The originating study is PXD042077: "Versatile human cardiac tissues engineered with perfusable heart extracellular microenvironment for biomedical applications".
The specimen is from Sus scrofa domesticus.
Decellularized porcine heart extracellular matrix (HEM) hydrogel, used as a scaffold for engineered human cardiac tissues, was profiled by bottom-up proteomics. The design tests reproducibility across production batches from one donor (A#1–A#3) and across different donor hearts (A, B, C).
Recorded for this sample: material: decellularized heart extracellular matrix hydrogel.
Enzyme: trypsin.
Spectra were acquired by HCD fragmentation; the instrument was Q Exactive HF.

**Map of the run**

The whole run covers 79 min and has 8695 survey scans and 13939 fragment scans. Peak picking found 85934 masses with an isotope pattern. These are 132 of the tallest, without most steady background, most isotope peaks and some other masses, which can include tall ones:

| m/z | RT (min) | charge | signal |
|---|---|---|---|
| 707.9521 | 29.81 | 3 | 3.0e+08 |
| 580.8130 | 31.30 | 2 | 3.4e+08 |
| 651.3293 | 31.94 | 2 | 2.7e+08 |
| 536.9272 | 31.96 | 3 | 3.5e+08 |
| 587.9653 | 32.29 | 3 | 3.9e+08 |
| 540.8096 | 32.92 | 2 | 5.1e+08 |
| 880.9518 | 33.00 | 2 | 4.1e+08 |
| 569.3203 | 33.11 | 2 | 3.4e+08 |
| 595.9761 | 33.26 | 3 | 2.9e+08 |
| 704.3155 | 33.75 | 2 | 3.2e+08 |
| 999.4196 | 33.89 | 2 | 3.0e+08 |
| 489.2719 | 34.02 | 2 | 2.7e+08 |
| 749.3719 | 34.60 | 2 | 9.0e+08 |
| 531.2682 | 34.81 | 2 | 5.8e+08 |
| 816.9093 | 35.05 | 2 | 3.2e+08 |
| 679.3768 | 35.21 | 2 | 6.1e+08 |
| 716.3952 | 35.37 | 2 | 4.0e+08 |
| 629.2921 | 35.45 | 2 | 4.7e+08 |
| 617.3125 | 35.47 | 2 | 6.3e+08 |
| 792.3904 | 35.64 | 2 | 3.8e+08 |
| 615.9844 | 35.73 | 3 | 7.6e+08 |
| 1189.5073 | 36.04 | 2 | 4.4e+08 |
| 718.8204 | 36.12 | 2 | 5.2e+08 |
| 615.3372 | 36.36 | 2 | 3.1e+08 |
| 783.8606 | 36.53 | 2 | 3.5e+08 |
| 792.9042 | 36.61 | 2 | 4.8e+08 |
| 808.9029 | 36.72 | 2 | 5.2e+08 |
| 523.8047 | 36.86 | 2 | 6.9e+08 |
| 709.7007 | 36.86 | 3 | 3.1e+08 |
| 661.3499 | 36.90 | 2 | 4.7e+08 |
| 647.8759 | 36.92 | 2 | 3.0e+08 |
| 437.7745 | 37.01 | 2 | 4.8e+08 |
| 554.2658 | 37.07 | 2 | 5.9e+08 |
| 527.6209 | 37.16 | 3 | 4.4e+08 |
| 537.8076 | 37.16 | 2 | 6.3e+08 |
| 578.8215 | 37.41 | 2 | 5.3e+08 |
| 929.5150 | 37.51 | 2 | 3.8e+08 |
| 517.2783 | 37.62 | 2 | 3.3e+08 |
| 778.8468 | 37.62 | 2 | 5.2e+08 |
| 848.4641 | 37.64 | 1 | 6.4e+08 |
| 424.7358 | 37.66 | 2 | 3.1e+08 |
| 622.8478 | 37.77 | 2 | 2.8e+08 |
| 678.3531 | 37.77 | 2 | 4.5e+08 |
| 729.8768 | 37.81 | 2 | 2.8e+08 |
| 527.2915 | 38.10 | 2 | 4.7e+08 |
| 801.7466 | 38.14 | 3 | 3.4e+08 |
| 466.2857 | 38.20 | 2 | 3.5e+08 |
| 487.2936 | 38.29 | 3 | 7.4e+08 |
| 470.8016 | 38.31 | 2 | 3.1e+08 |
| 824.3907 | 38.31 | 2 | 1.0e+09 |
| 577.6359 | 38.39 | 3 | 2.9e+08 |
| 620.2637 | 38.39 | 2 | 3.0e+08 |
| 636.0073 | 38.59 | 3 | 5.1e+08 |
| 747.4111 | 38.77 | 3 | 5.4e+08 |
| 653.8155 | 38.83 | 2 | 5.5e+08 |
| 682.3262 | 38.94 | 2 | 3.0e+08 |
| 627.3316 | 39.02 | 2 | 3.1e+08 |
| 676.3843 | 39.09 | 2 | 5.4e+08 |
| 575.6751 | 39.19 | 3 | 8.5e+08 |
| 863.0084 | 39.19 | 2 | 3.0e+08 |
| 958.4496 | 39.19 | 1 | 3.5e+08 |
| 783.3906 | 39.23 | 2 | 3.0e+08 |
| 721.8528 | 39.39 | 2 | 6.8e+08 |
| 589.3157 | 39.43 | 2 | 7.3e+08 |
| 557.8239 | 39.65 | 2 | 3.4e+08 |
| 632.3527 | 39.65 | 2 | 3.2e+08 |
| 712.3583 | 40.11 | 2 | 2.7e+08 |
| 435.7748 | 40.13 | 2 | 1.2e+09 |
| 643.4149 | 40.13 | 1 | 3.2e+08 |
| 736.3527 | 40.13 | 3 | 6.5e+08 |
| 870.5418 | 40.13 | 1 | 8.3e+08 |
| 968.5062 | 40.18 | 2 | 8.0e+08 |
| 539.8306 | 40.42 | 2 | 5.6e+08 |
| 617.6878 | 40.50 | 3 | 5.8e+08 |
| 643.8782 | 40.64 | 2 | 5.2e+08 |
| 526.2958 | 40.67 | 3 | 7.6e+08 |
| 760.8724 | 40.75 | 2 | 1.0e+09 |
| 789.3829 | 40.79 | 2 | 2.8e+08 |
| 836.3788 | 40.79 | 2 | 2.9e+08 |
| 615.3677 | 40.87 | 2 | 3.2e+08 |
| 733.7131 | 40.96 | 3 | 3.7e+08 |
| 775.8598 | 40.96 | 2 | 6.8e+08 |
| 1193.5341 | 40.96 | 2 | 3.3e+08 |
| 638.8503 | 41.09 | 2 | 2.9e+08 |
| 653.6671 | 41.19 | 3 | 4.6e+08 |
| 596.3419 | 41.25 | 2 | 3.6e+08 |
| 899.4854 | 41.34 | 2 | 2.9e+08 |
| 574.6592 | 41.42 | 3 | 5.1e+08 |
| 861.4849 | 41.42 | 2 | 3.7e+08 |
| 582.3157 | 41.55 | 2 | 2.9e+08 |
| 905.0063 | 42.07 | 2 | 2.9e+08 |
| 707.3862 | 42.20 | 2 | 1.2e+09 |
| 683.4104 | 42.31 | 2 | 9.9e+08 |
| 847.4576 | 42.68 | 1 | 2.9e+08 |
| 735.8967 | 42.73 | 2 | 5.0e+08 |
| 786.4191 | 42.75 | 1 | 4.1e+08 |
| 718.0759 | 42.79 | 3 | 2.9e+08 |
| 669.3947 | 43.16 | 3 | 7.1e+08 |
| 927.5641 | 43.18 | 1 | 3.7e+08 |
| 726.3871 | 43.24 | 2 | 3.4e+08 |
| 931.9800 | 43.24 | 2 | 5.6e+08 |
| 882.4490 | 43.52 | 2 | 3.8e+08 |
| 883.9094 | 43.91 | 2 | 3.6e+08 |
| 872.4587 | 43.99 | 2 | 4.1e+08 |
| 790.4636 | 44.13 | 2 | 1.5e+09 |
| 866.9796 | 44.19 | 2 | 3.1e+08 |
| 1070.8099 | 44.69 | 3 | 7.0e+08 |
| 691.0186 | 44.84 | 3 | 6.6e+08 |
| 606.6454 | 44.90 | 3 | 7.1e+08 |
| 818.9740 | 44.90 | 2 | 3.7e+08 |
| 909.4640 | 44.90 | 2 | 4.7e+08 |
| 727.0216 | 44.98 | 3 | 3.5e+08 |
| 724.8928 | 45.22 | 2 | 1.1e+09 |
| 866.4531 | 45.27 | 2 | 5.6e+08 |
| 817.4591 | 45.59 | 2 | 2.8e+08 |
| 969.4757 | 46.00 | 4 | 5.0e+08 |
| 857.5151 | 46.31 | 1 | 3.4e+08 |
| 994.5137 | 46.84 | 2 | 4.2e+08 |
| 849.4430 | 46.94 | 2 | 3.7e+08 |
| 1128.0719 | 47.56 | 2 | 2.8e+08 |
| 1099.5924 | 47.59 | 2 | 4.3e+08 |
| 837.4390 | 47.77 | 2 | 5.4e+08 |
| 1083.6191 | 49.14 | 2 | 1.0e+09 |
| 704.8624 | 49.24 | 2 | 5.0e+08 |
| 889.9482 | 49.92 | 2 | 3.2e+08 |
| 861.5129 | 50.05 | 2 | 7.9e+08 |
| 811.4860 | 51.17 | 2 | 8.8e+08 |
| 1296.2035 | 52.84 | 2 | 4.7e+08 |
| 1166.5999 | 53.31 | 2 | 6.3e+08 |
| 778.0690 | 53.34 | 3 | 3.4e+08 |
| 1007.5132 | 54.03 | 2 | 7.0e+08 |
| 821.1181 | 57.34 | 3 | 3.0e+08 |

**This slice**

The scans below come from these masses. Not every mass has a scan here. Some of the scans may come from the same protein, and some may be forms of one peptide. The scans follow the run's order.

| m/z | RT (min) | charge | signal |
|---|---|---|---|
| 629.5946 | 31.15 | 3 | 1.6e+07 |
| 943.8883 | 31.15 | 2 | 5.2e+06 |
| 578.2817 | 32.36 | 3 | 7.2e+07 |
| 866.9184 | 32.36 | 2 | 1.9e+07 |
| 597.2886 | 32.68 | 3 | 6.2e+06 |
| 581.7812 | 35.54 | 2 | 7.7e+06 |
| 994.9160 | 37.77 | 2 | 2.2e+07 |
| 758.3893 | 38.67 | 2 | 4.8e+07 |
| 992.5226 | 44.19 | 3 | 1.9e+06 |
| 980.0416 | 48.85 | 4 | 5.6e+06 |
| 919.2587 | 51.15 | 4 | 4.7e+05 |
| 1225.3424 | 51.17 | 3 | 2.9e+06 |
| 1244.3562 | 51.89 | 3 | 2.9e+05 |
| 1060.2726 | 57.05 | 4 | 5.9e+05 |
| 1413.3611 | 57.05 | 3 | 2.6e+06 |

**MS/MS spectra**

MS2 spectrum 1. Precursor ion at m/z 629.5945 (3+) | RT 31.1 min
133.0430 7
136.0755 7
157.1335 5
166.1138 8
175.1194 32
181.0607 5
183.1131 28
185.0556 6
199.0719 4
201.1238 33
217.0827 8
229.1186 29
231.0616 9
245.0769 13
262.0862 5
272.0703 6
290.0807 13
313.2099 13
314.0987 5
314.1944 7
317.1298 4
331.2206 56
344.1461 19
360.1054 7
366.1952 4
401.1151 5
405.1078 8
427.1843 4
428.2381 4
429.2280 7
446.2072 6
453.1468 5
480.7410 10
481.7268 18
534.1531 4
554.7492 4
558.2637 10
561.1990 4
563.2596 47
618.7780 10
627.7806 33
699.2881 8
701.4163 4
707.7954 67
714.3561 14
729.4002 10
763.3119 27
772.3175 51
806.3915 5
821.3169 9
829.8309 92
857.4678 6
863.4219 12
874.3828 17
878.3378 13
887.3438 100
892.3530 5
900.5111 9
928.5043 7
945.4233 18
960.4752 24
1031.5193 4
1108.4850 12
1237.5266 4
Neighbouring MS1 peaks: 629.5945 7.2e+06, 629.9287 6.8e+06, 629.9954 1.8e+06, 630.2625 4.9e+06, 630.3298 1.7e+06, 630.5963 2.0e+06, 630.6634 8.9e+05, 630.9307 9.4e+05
Peak assignments:
imm. C(cam) 133.0430
imm. Y 136.0755
y2^2+ 166.1138
y1 175.1194
a2 201.1238
internal DE-CO 217.0827
b2 229.1186
internal DD 231.0616
internal DE 245.0769
internal EC[Carbamidomethyl]-CO 262.0862
internal EC[Carbamidomethyl]-H2O 272.0703
internal EC[Carbamidomethyl] 290.0807
y2-H2O 313.2099
y2-NH3 314.1944
internal C[Carbamidomethyl]GV 317.1298
y2 331.2206
b3 344.1461
internal DDE 360.1054
y6^2+ 366.1952
internal DEC[Carbamidomethyl] 405.1078
y3-H2O 428.2381
y7^2+ 446.2072
internal C[Carbamidomethyl]EY 453.1468
y8^2+ 481.7268
internal DEC[Carbamidomethyl]E 534.1531
y9-NH3^2+ 554.7492
y4-NH3 558.2637
y9^2+ 563.2596
y10-H2O^2+ 618.7780
y10^2+ 627.7806
y11-NH3^2+ 699.2881
y11^2+ 707.7954
y6-NH3 714.3561
y12-H2O^2+ 763.3119
y12^2+ 772.3175
y13-NH3^2+ 821.3169
y13^2+ 829.8309
y7-NH3 874.3828
y14-H2O^2+ 878.3378
y14^2+ 887.3438
y8-NH3 945.4233
y9-NH3 1108.4850
y10-NH3 1237.5266
Proposed peptide: LDDEC[Carbamidomethyl]EYAC[Carbamidomethyl]GVEDRR
Estimated confidence: secure, 99%
Competing matches: nothing close
Likely interfering peptide: TARPFGVQAPGSTSQVER, charge 3, m/z 630.00; its peaks: b7 729.4002, b8 857.4678, y8 863.4219, b9 928.5043, y9 960.4752, y10 1031.5193

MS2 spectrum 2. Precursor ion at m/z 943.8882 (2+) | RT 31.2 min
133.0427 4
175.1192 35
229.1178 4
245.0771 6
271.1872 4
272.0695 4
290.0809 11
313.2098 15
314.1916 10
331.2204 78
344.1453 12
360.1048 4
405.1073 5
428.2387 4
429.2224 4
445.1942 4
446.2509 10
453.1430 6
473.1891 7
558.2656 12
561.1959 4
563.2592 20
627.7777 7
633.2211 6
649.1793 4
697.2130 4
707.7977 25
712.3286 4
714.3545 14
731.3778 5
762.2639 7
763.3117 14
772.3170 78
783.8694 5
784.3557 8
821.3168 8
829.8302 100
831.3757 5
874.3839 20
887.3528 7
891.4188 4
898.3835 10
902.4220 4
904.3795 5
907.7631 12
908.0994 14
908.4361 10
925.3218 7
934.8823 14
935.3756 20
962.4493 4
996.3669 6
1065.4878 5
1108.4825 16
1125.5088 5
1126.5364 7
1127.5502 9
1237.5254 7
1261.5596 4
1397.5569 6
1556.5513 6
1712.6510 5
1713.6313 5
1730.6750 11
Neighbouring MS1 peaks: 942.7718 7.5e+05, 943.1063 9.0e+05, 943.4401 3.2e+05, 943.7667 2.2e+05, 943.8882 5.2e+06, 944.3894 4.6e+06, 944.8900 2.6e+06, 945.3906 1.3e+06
The same neutral mass as scan 1, at another charge and at about the same time. Recurring here: that scan's y1, y2, y9^2+, y10^2+, y11^2+, y12^2+, y13^2+ and y14^2+.
Peak assignments:
imm. C(cam) 133.0427
y1 175.1192
b2 229.1178
internal DE 245.0771
internal EC[Carbamidomethyl]-H2O 272.0695
internal EC[Carbamidomethyl] 290.0809
y2-H2O 313.2098
y2-NH3 314.1916
y2 331.2204
b3 344.1453
internal DDE 360.1048
internal DEC[Carbamidomethyl] 405.1073
y3-H2O 428.2387
y3-NH3 429.2224
a4 445.1942
y3 446.2509
internal C[Carbamidomethyl]EY 453.1430
b4 473.1891
y4-NH3 558.2656
y9^2+ 563.2592
y10^2+ 627.7777
b5 633.2211
y11^2+ 707.7977
y6-NH3 714.3545
y6 731.3778
b6 762.2639
y12-H2O^2+ 763.3117
y12^2+ 772.3170
y13-NH3^2+ 821.3168
y13^2+ 829.8302
y7-NH3 874.3839
y14^2+ 887.3528
y7 891.4188
b7 925.3218
prec-H2O^2+ 934.8823
prec-NH3^2+ 935.3756
y8 962.4493
b8 996.3669
y9-NH3 1108.4825
y9 1125.5088
y10-NH3 1237.5254
y11-NH3 1397.5569
b13 1556.5513
b14 1712.6510
Proposed peptide: LDDEC[Carbamidomethyl]EYAC[Carbamidomethyl]GVEDRR
Estimated confidence: secure, 99%
Competing matches: nothing close

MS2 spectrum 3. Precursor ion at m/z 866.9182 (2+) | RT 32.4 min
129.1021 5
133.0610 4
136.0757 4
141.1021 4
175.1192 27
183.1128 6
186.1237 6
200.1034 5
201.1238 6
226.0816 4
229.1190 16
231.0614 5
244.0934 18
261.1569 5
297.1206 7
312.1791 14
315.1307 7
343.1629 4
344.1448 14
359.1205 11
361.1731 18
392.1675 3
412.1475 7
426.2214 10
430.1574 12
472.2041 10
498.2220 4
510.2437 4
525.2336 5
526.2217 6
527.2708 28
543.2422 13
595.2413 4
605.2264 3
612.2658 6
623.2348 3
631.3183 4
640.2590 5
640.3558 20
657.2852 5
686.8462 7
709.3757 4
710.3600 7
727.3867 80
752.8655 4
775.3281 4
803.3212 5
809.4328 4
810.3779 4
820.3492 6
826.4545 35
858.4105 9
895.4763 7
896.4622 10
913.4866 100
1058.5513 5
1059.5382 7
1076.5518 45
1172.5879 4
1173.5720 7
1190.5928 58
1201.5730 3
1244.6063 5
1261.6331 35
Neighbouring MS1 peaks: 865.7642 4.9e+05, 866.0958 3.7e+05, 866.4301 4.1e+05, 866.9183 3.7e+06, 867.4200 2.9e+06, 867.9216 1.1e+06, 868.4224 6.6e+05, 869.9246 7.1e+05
Peak assignments:
imm. Y 136.0757
y1 175.1192
internal QA 200.1034
a2 201.1238
b2 229.1190
internal DD 231.0614
internal DQ 244.0934
y2 312.1791
internal DQA 315.1307
b3 344.1448
internal DDQ 359.1205
y3 426.2214
internal DDQA 430.1574
b4 472.2041
y4-NH3 510.2437
b5-H2O 525.2336
y4 527.2708
b5 543.2422
y11^2+ 631.3183
b6-NH3 640.2590
y5 640.3558
b6 657.2852
y6-H2O 709.3757
y6-NH3 710.3600
y6 727.3867
y13^2+ 752.8655
b7-NH3 803.3212
y7-NH3 809.4328
y14^2+ 810.3779
b7 820.3492
y7 826.4545
prec-NH3^2+ 858.4105
y8-H2O 895.4763
y8-NH3 896.4622
y8 913.4866
y9 1076.5518
y10-H2O 1172.5879
y10-NH3 1173.5720
y10 1190.5928
y11-NH3 1244.6063
y11 1261.6331
Proposed peptide: LDDQANYSVSLTNHR
Estimated confidence: secure, 99%
Competing matches: nothing close

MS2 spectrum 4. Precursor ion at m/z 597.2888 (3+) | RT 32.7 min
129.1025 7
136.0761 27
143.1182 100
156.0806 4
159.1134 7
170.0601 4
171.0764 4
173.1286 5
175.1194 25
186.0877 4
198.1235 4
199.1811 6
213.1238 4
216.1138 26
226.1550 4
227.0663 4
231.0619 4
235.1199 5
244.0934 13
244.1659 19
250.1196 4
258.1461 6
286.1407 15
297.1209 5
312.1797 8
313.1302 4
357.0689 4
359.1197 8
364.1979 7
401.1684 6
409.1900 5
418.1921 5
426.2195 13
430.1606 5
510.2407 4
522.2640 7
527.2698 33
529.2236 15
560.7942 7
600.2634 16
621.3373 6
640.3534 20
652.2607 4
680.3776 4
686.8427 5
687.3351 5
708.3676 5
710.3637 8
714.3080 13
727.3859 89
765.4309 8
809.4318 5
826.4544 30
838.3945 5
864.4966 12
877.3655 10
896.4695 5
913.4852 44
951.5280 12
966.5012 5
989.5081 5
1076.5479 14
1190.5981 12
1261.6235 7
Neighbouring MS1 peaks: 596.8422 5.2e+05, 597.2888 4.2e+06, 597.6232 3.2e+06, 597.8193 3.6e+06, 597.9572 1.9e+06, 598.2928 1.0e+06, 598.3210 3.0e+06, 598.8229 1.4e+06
Relative to scan 3, the neutral mass is about 57.02 Da heavier. Shared peaks include scan 3's y4, y5, y6, y7, y8, y9, y10 and y11. Moved by the same mass: scan 3's b2 to 286.1407, b3 to 401.1684, b4 to 529.2236, b5 to 600.2634, b6 to 714.3080.
Peak assignments:
imm. Y 136.0761
a1 143.1182
y1 175.1194
internal AN 186.0877
internal DD 231.0619
internal DQ 244.0934
a2 258.1461
b2 286.1407
y2 312.1797
internal DDQ 359.1197
y6^2+ 364.1979
b3 401.1684
y3-NH3 409.1900
y3 426.2195
internal DDQA 430.1606
y4-NH3 510.2407
y4 527.2698
b4 529.2236
b5 600.2634
y5 640.3534
y12-NH3^2+ 686.8427
y6-NH3 710.3637
b6 714.3080
y6 727.3859
y7-NH3 809.4318
y7 826.4544
b7 877.3655
y8-NH3 896.4695
y8 913.4852
y9 1076.5479
y10 1190.5981
y11 1261.6235
Proposed peptide: [Carbamidomethyl]-LDDQANYSVSLTNHR
Estimated confidence: favoured, 75%
Competing matches: other (outside chance, 25%)

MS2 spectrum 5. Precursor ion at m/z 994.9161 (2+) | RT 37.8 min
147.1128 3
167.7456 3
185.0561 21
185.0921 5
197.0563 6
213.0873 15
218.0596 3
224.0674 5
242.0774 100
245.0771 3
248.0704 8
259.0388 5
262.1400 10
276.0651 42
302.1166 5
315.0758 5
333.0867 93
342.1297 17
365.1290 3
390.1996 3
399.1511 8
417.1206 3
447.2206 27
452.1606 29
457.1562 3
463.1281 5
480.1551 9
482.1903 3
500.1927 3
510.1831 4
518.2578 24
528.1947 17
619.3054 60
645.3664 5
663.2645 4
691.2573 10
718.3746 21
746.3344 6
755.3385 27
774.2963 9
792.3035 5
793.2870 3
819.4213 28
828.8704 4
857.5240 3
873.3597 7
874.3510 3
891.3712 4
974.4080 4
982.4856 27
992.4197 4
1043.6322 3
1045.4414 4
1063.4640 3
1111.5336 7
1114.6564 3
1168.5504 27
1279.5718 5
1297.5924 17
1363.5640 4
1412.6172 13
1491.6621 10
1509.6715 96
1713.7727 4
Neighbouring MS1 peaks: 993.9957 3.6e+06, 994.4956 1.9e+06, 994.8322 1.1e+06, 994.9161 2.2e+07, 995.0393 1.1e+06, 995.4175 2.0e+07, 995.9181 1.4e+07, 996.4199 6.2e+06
Peak assignments:
y1 147.1128
internal PD-CO 185.0921
internal PD 213.0873
internal C[Carbamidomethyl]G 218.0596
internal DE 245.0771
a2 248.0704
y2 262.1400
b2 276.0651
b3-H2O 315.0758
b3 333.0867
internal PDE 342.1297
internal C[Carbamidomethyl]GF 365.1290
y3 390.1996
internal PDEG 399.1511
y4 447.2206
a4 452.1606
b4 480.1551
y5 518.2578
internal PDEGE 528.1947
y6 619.3054
internal PDEGEY 691.2573
y7 718.3746
y14-H2O^2+ 746.3344
y14^2+ 755.3385
y8 819.4213
y15^2+ 828.8704
y9 982.4856
y10 1111.5336
y11 1168.5504
y12-H2O 1279.5718
y12 1297.5924
y13 1412.6172
y14-H2O 1491.6621
y14 1509.6715
y16 1713.7727
Proposed peptide: DC[Carbamidomethyl]GFPDEGEYTVTAGQDK
Estimated confidence: secure, 99%
Competing matches: nothing close

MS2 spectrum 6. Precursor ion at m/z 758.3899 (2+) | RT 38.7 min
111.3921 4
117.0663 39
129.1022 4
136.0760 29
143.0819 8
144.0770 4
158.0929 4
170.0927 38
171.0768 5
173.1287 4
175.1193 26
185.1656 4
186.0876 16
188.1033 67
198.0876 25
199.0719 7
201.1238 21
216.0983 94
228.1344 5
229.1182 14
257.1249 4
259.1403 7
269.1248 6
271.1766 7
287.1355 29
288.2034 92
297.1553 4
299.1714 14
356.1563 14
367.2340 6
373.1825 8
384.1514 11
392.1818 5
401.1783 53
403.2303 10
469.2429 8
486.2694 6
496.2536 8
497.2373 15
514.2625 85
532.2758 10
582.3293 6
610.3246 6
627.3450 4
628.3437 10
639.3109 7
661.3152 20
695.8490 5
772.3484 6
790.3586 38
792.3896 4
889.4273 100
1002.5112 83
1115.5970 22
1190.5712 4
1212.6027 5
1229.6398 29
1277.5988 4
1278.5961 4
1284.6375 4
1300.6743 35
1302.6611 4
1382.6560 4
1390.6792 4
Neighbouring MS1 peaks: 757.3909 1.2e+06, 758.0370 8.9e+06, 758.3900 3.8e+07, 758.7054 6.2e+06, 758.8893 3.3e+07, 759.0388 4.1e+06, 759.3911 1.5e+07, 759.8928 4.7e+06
Peak assignments:
a1 117.0663
internal AA 143.0819
y1-NH3 158.0929
y1 175.1193
internal AN 186.0876
a2 188.1033
b2-H2O 198.0876
internal VE-CO 201.1238
b2 216.0983
internal NL 228.1344
internal VE 229.1182
internal AAN 257.1249
a3 259.1403
b3-H2O 269.1248
y2-NH3 271.1766
b3 287.1355
y2 288.2034
internal ANL 299.1714
a4 373.1825
b4-NH3 384.1514
b4 401.1783
y3 403.2303
a5 486.2694
b5-H2O 496.2536
b5-NH3 497.2373
b5 514.2625
y4 532.2758
b6-NH3 610.3246
b6 627.3450
y5 661.3152
y6-H2O 772.3484
y6 790.3586
y7 889.4273
y8 1002.5112
y9 1115.5970
y10-NH3 1212.6027
y10 1229.6398
y11 1300.6743
Proposed peptide: [Carbamidomethyl]-SAANLIVEEEDLR
Estimated confidence: uncertain, 40%
Competing matches: other (uncertain, 60%)

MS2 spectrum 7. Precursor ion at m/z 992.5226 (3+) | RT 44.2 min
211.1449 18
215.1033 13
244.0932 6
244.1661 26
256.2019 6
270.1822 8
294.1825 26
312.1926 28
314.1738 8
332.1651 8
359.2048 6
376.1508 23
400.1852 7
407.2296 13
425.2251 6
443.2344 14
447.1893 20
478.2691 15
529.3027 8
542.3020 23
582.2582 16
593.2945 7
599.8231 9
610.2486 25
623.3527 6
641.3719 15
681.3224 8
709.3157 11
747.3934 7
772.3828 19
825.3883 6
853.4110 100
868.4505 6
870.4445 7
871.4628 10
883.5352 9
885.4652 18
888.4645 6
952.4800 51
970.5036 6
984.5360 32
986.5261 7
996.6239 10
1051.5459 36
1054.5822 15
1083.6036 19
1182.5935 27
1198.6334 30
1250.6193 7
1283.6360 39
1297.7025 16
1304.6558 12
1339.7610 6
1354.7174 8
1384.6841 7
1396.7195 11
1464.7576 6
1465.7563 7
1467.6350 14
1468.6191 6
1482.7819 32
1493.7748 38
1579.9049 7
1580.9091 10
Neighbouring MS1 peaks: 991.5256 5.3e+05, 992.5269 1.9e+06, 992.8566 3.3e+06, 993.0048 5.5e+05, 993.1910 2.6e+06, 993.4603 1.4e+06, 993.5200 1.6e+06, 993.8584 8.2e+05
Peak assignments:
internal PL 211.1449
internal VD 215.1033
internal DQ 244.0932
y2 244.1661
internal PLT-H2O 294.1825
internal PLT 312.1926
internal VVD 314.1738
internal TMV 332.1651
internal PYD 376.1508
internal DVGQ 400.1852
y3 407.2296
b8^2+ 443.2344
internal PYDA 447.1893
y4 478.2691
b5 529.3027
b10^2+ 542.3020
y5 593.2945
b11^2+ 599.8231
internal PYDAY 610.2486
internal PLTMVV 641.3719
y13^2+ 747.3934
b7 772.3828
y7 853.4110
b8-NH3 868.4505
b8 885.4652
y8 952.4800
b9 984.5360
prec-H2O^3+ 986.5261
y9 1051.5459
b10 1083.6036
y10 1182.5935
b11 1198.6334
y11 1283.6360
b12 1297.7025
b13 1354.7174
y12 1396.7195
b14-H2O 1464.7576
b14-NH3 1465.7563
b14 1482.7819
y13 1493.7748
Proposed peptide: IKTADQDLVVDVGQPLTMVVPYDAYPK
Estimated confidence: secure, 99%
Competing matches: nothing close

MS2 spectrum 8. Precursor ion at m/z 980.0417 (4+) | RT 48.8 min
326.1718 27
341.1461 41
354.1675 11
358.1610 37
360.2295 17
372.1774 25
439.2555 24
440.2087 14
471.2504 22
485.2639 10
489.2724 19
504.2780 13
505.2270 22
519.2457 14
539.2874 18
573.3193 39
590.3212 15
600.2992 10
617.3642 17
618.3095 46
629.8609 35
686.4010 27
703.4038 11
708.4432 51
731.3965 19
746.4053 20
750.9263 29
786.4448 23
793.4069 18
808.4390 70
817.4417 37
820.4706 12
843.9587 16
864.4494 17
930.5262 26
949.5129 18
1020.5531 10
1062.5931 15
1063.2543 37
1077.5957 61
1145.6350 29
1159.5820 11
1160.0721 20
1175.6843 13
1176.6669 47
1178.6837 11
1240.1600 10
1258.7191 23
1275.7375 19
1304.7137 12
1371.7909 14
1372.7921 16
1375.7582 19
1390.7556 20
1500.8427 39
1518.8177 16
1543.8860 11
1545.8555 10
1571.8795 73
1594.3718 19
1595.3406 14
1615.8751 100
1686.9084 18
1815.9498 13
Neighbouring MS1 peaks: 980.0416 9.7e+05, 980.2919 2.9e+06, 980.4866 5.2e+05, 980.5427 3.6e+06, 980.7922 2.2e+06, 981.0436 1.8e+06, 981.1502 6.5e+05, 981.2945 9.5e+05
Peak assignments:
internal PVE 326.1718
internal PQD 341.1461
internal EEI-H2O 354.1675
internal VEE 358.1610
b3 360.2295
internal EEI 372.1774
internal EIPV 439.2555
b4 489.2724
y4 504.2780
internal FVEE 505.2270
a5 590.3212
b5-H2O 600.2992
y5 617.3642
b5 618.3095
y11-NH3^2+ 629.8609
a6 703.4038
internal PVEIIR 708.4432
b6 731.3965
y6 746.4053
y15^2+ 808.4390
y7 817.4417
y16^2+ 843.9587
y8 930.5262
y9 1077.5957
y10 1176.6669
y23^2+ 1240.1600
y11 1275.7375
y12 1390.7556
y14 1518.8177
y15 1615.8751
y16 1686.9084
y17 1815.9498
Proposed peptide: LFVEEIPVEIIRPPQDILEAPGADVVFLAELNKDK
Estimated confidence: secure, 99%
Competing matches: nothing close

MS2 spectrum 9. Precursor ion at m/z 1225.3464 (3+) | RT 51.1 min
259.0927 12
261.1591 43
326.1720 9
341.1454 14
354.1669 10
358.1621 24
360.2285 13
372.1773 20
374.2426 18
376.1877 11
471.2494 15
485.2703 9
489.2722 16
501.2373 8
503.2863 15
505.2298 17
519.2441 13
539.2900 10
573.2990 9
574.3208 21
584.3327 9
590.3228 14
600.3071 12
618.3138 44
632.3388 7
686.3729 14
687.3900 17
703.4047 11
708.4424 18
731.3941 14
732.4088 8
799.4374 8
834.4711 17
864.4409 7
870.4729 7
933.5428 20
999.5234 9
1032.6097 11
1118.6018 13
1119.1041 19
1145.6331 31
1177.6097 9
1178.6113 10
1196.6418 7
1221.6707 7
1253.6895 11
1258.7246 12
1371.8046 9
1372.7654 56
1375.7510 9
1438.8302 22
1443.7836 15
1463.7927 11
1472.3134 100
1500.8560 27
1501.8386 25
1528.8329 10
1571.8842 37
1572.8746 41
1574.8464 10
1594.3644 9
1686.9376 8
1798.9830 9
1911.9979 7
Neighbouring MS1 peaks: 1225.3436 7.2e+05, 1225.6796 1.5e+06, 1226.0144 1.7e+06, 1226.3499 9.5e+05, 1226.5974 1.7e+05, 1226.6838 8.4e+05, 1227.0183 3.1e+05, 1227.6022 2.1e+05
Relative to scan 8, this peptide measures about 243.12 Da lighter. Shared peaks include scan 8's b3, b4, b5 and b6. Shifted by that mass: that scan's y5 to 374.2426 (y3 here), y6 to 503.2863 (y4 here), y7 to 574.3208 (y5 here), y9 to 834.4711 (y7 here), y10 to 933.5428 (y8 here).
Peak assignments:
internal EE 259.0927
b2 261.1591
internal PVE 326.1720
internal PQD 341.1454
internal EEI-H2O 354.1669
internal VEE 358.1621
b3 360.2285
internal EEI 372.1773
y3 374.2426
internal FVE 376.1877
y4-H2O 485.2703
b4 489.2722
y4 503.2863
internal FVEE 505.2298
y5 574.3208
a5 590.3228
b5-H2O 600.3071
b5 618.3138
a6 703.4047
internal PVEIIR 708.4424
b6 731.3941
y7 834.4711
y8 933.5428
y9 1032.6097
y21^2+ 1118.6018
y21^2+ M+1 1119.1041
y22^2+ 1196.6418
y13 1372.7654
b12 1438.8302
y14 1443.7836
y27-NH3^2+ 1463.7927
y27^2+ 1472.3134
y28^2+ 1528.8329
y17 1798.9830
Proposed peptide: LFVEEIPVEIIRPPQDILEAPGADVVFLAELNK
Estimated confidence: secure, 99%
Competing matches: nothing close

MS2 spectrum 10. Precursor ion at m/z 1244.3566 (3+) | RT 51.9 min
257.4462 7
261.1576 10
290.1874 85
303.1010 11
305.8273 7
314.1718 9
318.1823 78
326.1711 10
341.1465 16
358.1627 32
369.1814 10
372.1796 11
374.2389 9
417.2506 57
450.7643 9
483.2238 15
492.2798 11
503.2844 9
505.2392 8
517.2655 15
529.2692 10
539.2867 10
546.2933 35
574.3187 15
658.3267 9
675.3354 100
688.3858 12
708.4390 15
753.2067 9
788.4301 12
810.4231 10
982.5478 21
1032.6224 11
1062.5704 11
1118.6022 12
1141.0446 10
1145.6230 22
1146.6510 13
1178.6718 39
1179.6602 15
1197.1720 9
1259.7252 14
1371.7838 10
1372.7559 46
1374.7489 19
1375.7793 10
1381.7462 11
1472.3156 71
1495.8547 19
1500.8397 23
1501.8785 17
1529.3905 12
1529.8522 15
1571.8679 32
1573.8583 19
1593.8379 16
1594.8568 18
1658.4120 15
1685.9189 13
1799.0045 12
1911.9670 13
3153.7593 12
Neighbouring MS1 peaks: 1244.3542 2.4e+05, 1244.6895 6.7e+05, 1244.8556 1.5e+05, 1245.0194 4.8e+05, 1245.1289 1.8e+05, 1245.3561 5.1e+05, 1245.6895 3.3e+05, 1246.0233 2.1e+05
Peak assignments:
y2 261.1576
a2 290.1874
internal LEA 314.1718
b2 318.1823
internal PVE 326.1711
internal PQD 341.1465
internal VEE 358.1627
internal EEI 372.1796
y3 374.2389
b3 417.2506
y4 503.2844
internal PGADVV 539.2867
b4 546.2933
y5 574.3187
b5 675.3354
internal PVEIIR 708.4390
b6 788.4301
y9 1032.6224
y21^2+ 1118.6022
y13 1372.7559
y27^2+ 1472.3156
b12 1495.8547
y16 1685.9189
y17 1799.0045
Proposed peptide: [Carbamidomethyl]-LFVEEIPVEIIRPPQDILEAPGADVVFLAELNK
Estimated confidence: uncertain, 40%
Competing matches: other (uncertain, 60%)

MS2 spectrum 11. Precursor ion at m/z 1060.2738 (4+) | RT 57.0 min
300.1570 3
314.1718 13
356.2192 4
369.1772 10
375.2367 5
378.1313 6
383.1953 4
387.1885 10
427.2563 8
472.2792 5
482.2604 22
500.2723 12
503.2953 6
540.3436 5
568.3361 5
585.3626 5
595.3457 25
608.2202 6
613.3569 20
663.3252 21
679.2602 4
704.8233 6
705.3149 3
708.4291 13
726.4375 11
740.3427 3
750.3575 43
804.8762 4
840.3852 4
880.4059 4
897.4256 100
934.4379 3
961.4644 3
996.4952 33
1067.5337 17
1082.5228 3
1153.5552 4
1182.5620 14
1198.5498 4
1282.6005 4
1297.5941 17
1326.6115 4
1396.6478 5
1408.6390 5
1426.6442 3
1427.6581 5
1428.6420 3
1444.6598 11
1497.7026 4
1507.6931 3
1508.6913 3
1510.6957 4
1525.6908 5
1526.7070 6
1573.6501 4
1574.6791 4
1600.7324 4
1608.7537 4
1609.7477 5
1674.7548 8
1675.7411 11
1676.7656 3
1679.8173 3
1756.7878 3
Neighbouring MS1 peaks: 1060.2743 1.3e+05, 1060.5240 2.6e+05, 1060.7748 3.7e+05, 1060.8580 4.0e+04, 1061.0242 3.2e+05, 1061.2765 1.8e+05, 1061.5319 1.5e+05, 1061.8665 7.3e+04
Peak assignments:
internal VAE 300.1570
internal AEL 314.1718
internal ELL 356.2192
b4-H2O 369.1772
y3 375.2367
internal FDD 378.1313
b4 387.1885
internal AELL 427.2563
a5 472.2792
b5-H2O 482.2604
b5 500.2723
y4 503.2953
a6 585.3626
b6-H2O 595.3457
b6 613.3569
y5 663.3252
b7-H2O 708.4291
b7 726.4375
y6 750.3575
y7-NH3 880.4059
y7 897.4256
y8 996.4952
y9 1067.5337
y10 1182.5620
y11 1297.5941
y12-H2O 1426.6442
y24-H2O^2+ 1427.6581
y12 1444.6598
y14 1674.7548
Proposed peptide: SVAELLIIEAPTEFVEHLEDQTVTEFDDAVFSC[Carbamidomethyl]QLSR
Estimated confidence: probable, 90%
Competing matches: nothing close

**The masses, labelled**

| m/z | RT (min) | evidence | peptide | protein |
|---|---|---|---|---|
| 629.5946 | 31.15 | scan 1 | LDDEC[Carbamidomethyl]EYAC[Carbamidomethyl]GVEDRR | Titin (A0A8D0P1X1) |
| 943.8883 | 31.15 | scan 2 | LDDEC[Carbamidomethyl]EYAC[Carbamidomethyl]GVEDRR | Titin (A0A8D0P1X1) |
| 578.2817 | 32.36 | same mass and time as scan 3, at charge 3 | LDDQANYSVSLTNHR | Titin (A0A8D0P1X1) |
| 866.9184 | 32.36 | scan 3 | LDDQANYSVSLTNHR | Titin (A0A8D0P1X1) |
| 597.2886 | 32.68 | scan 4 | [Carbamidomethyl]-LDDQANYSVSLTNHR (uncertain) | Titin (A0A8D0P1X1), if the peptide is right |
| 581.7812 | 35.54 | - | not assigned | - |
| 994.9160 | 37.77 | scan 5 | DC[Carbamidomethyl]GFPDEGEYTVTAGQDK | Titin (A0A8D0P1X1) |
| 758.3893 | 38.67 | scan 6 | [Carbamidomethyl]-SAANLIVEEEDLR (only a guess) | Titin (A0A8D0P1X1), if the peptide is right |
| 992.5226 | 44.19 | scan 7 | IKTADQDLVVDVGQPLTMVVPYDAYPK | Titin (A0A8D0P1X1) |
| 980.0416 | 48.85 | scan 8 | LFVEEIPVEIIRPPQDILEAPGADVVFLAELNKDK | Titin (A0A8D0P1X1) |
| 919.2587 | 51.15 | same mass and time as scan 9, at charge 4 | LFVEEIPVEIIRPPQDILEAPGADVVFLAELNK | Titin (A0A8D0P1X1) |
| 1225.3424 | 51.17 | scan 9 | LFVEEIPVEIIRPPQDILEAPGADVVFLAELNK | Titin (A0A8D0P1X1) |
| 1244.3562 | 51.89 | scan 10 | [Carbamidomethyl]-LFVEEIPVEIIRPPQDILEAPGADVVFLAELNK (only a guess) | Titin (A0A8D0P1X1), if the peptide is right |
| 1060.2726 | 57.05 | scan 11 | SVAELLIIEAPTEFVEHLEDQTVTEFDDAVFSC[Carbamidomethyl]QLSR | Titin (A0A8D0P1X1) |
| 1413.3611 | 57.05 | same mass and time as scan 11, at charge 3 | SVAELLIIEAPTEFVEHLEDQTVTEFDDAVFSC[Carbamidomethyl]QLSR | Titin (A0A8D0P1X1) |

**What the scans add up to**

- Scans 1, 2, 3, 5, 7, 8, 9 and 11: 7 peptides of Titin (A0A8D0P1X1). These scans cover residues 6311-6325, 6402-6456, 6494-6508, 6513-6547 and 6610-6636 of its 27034 residues. Scans 4, 6 and 10 may belong here too.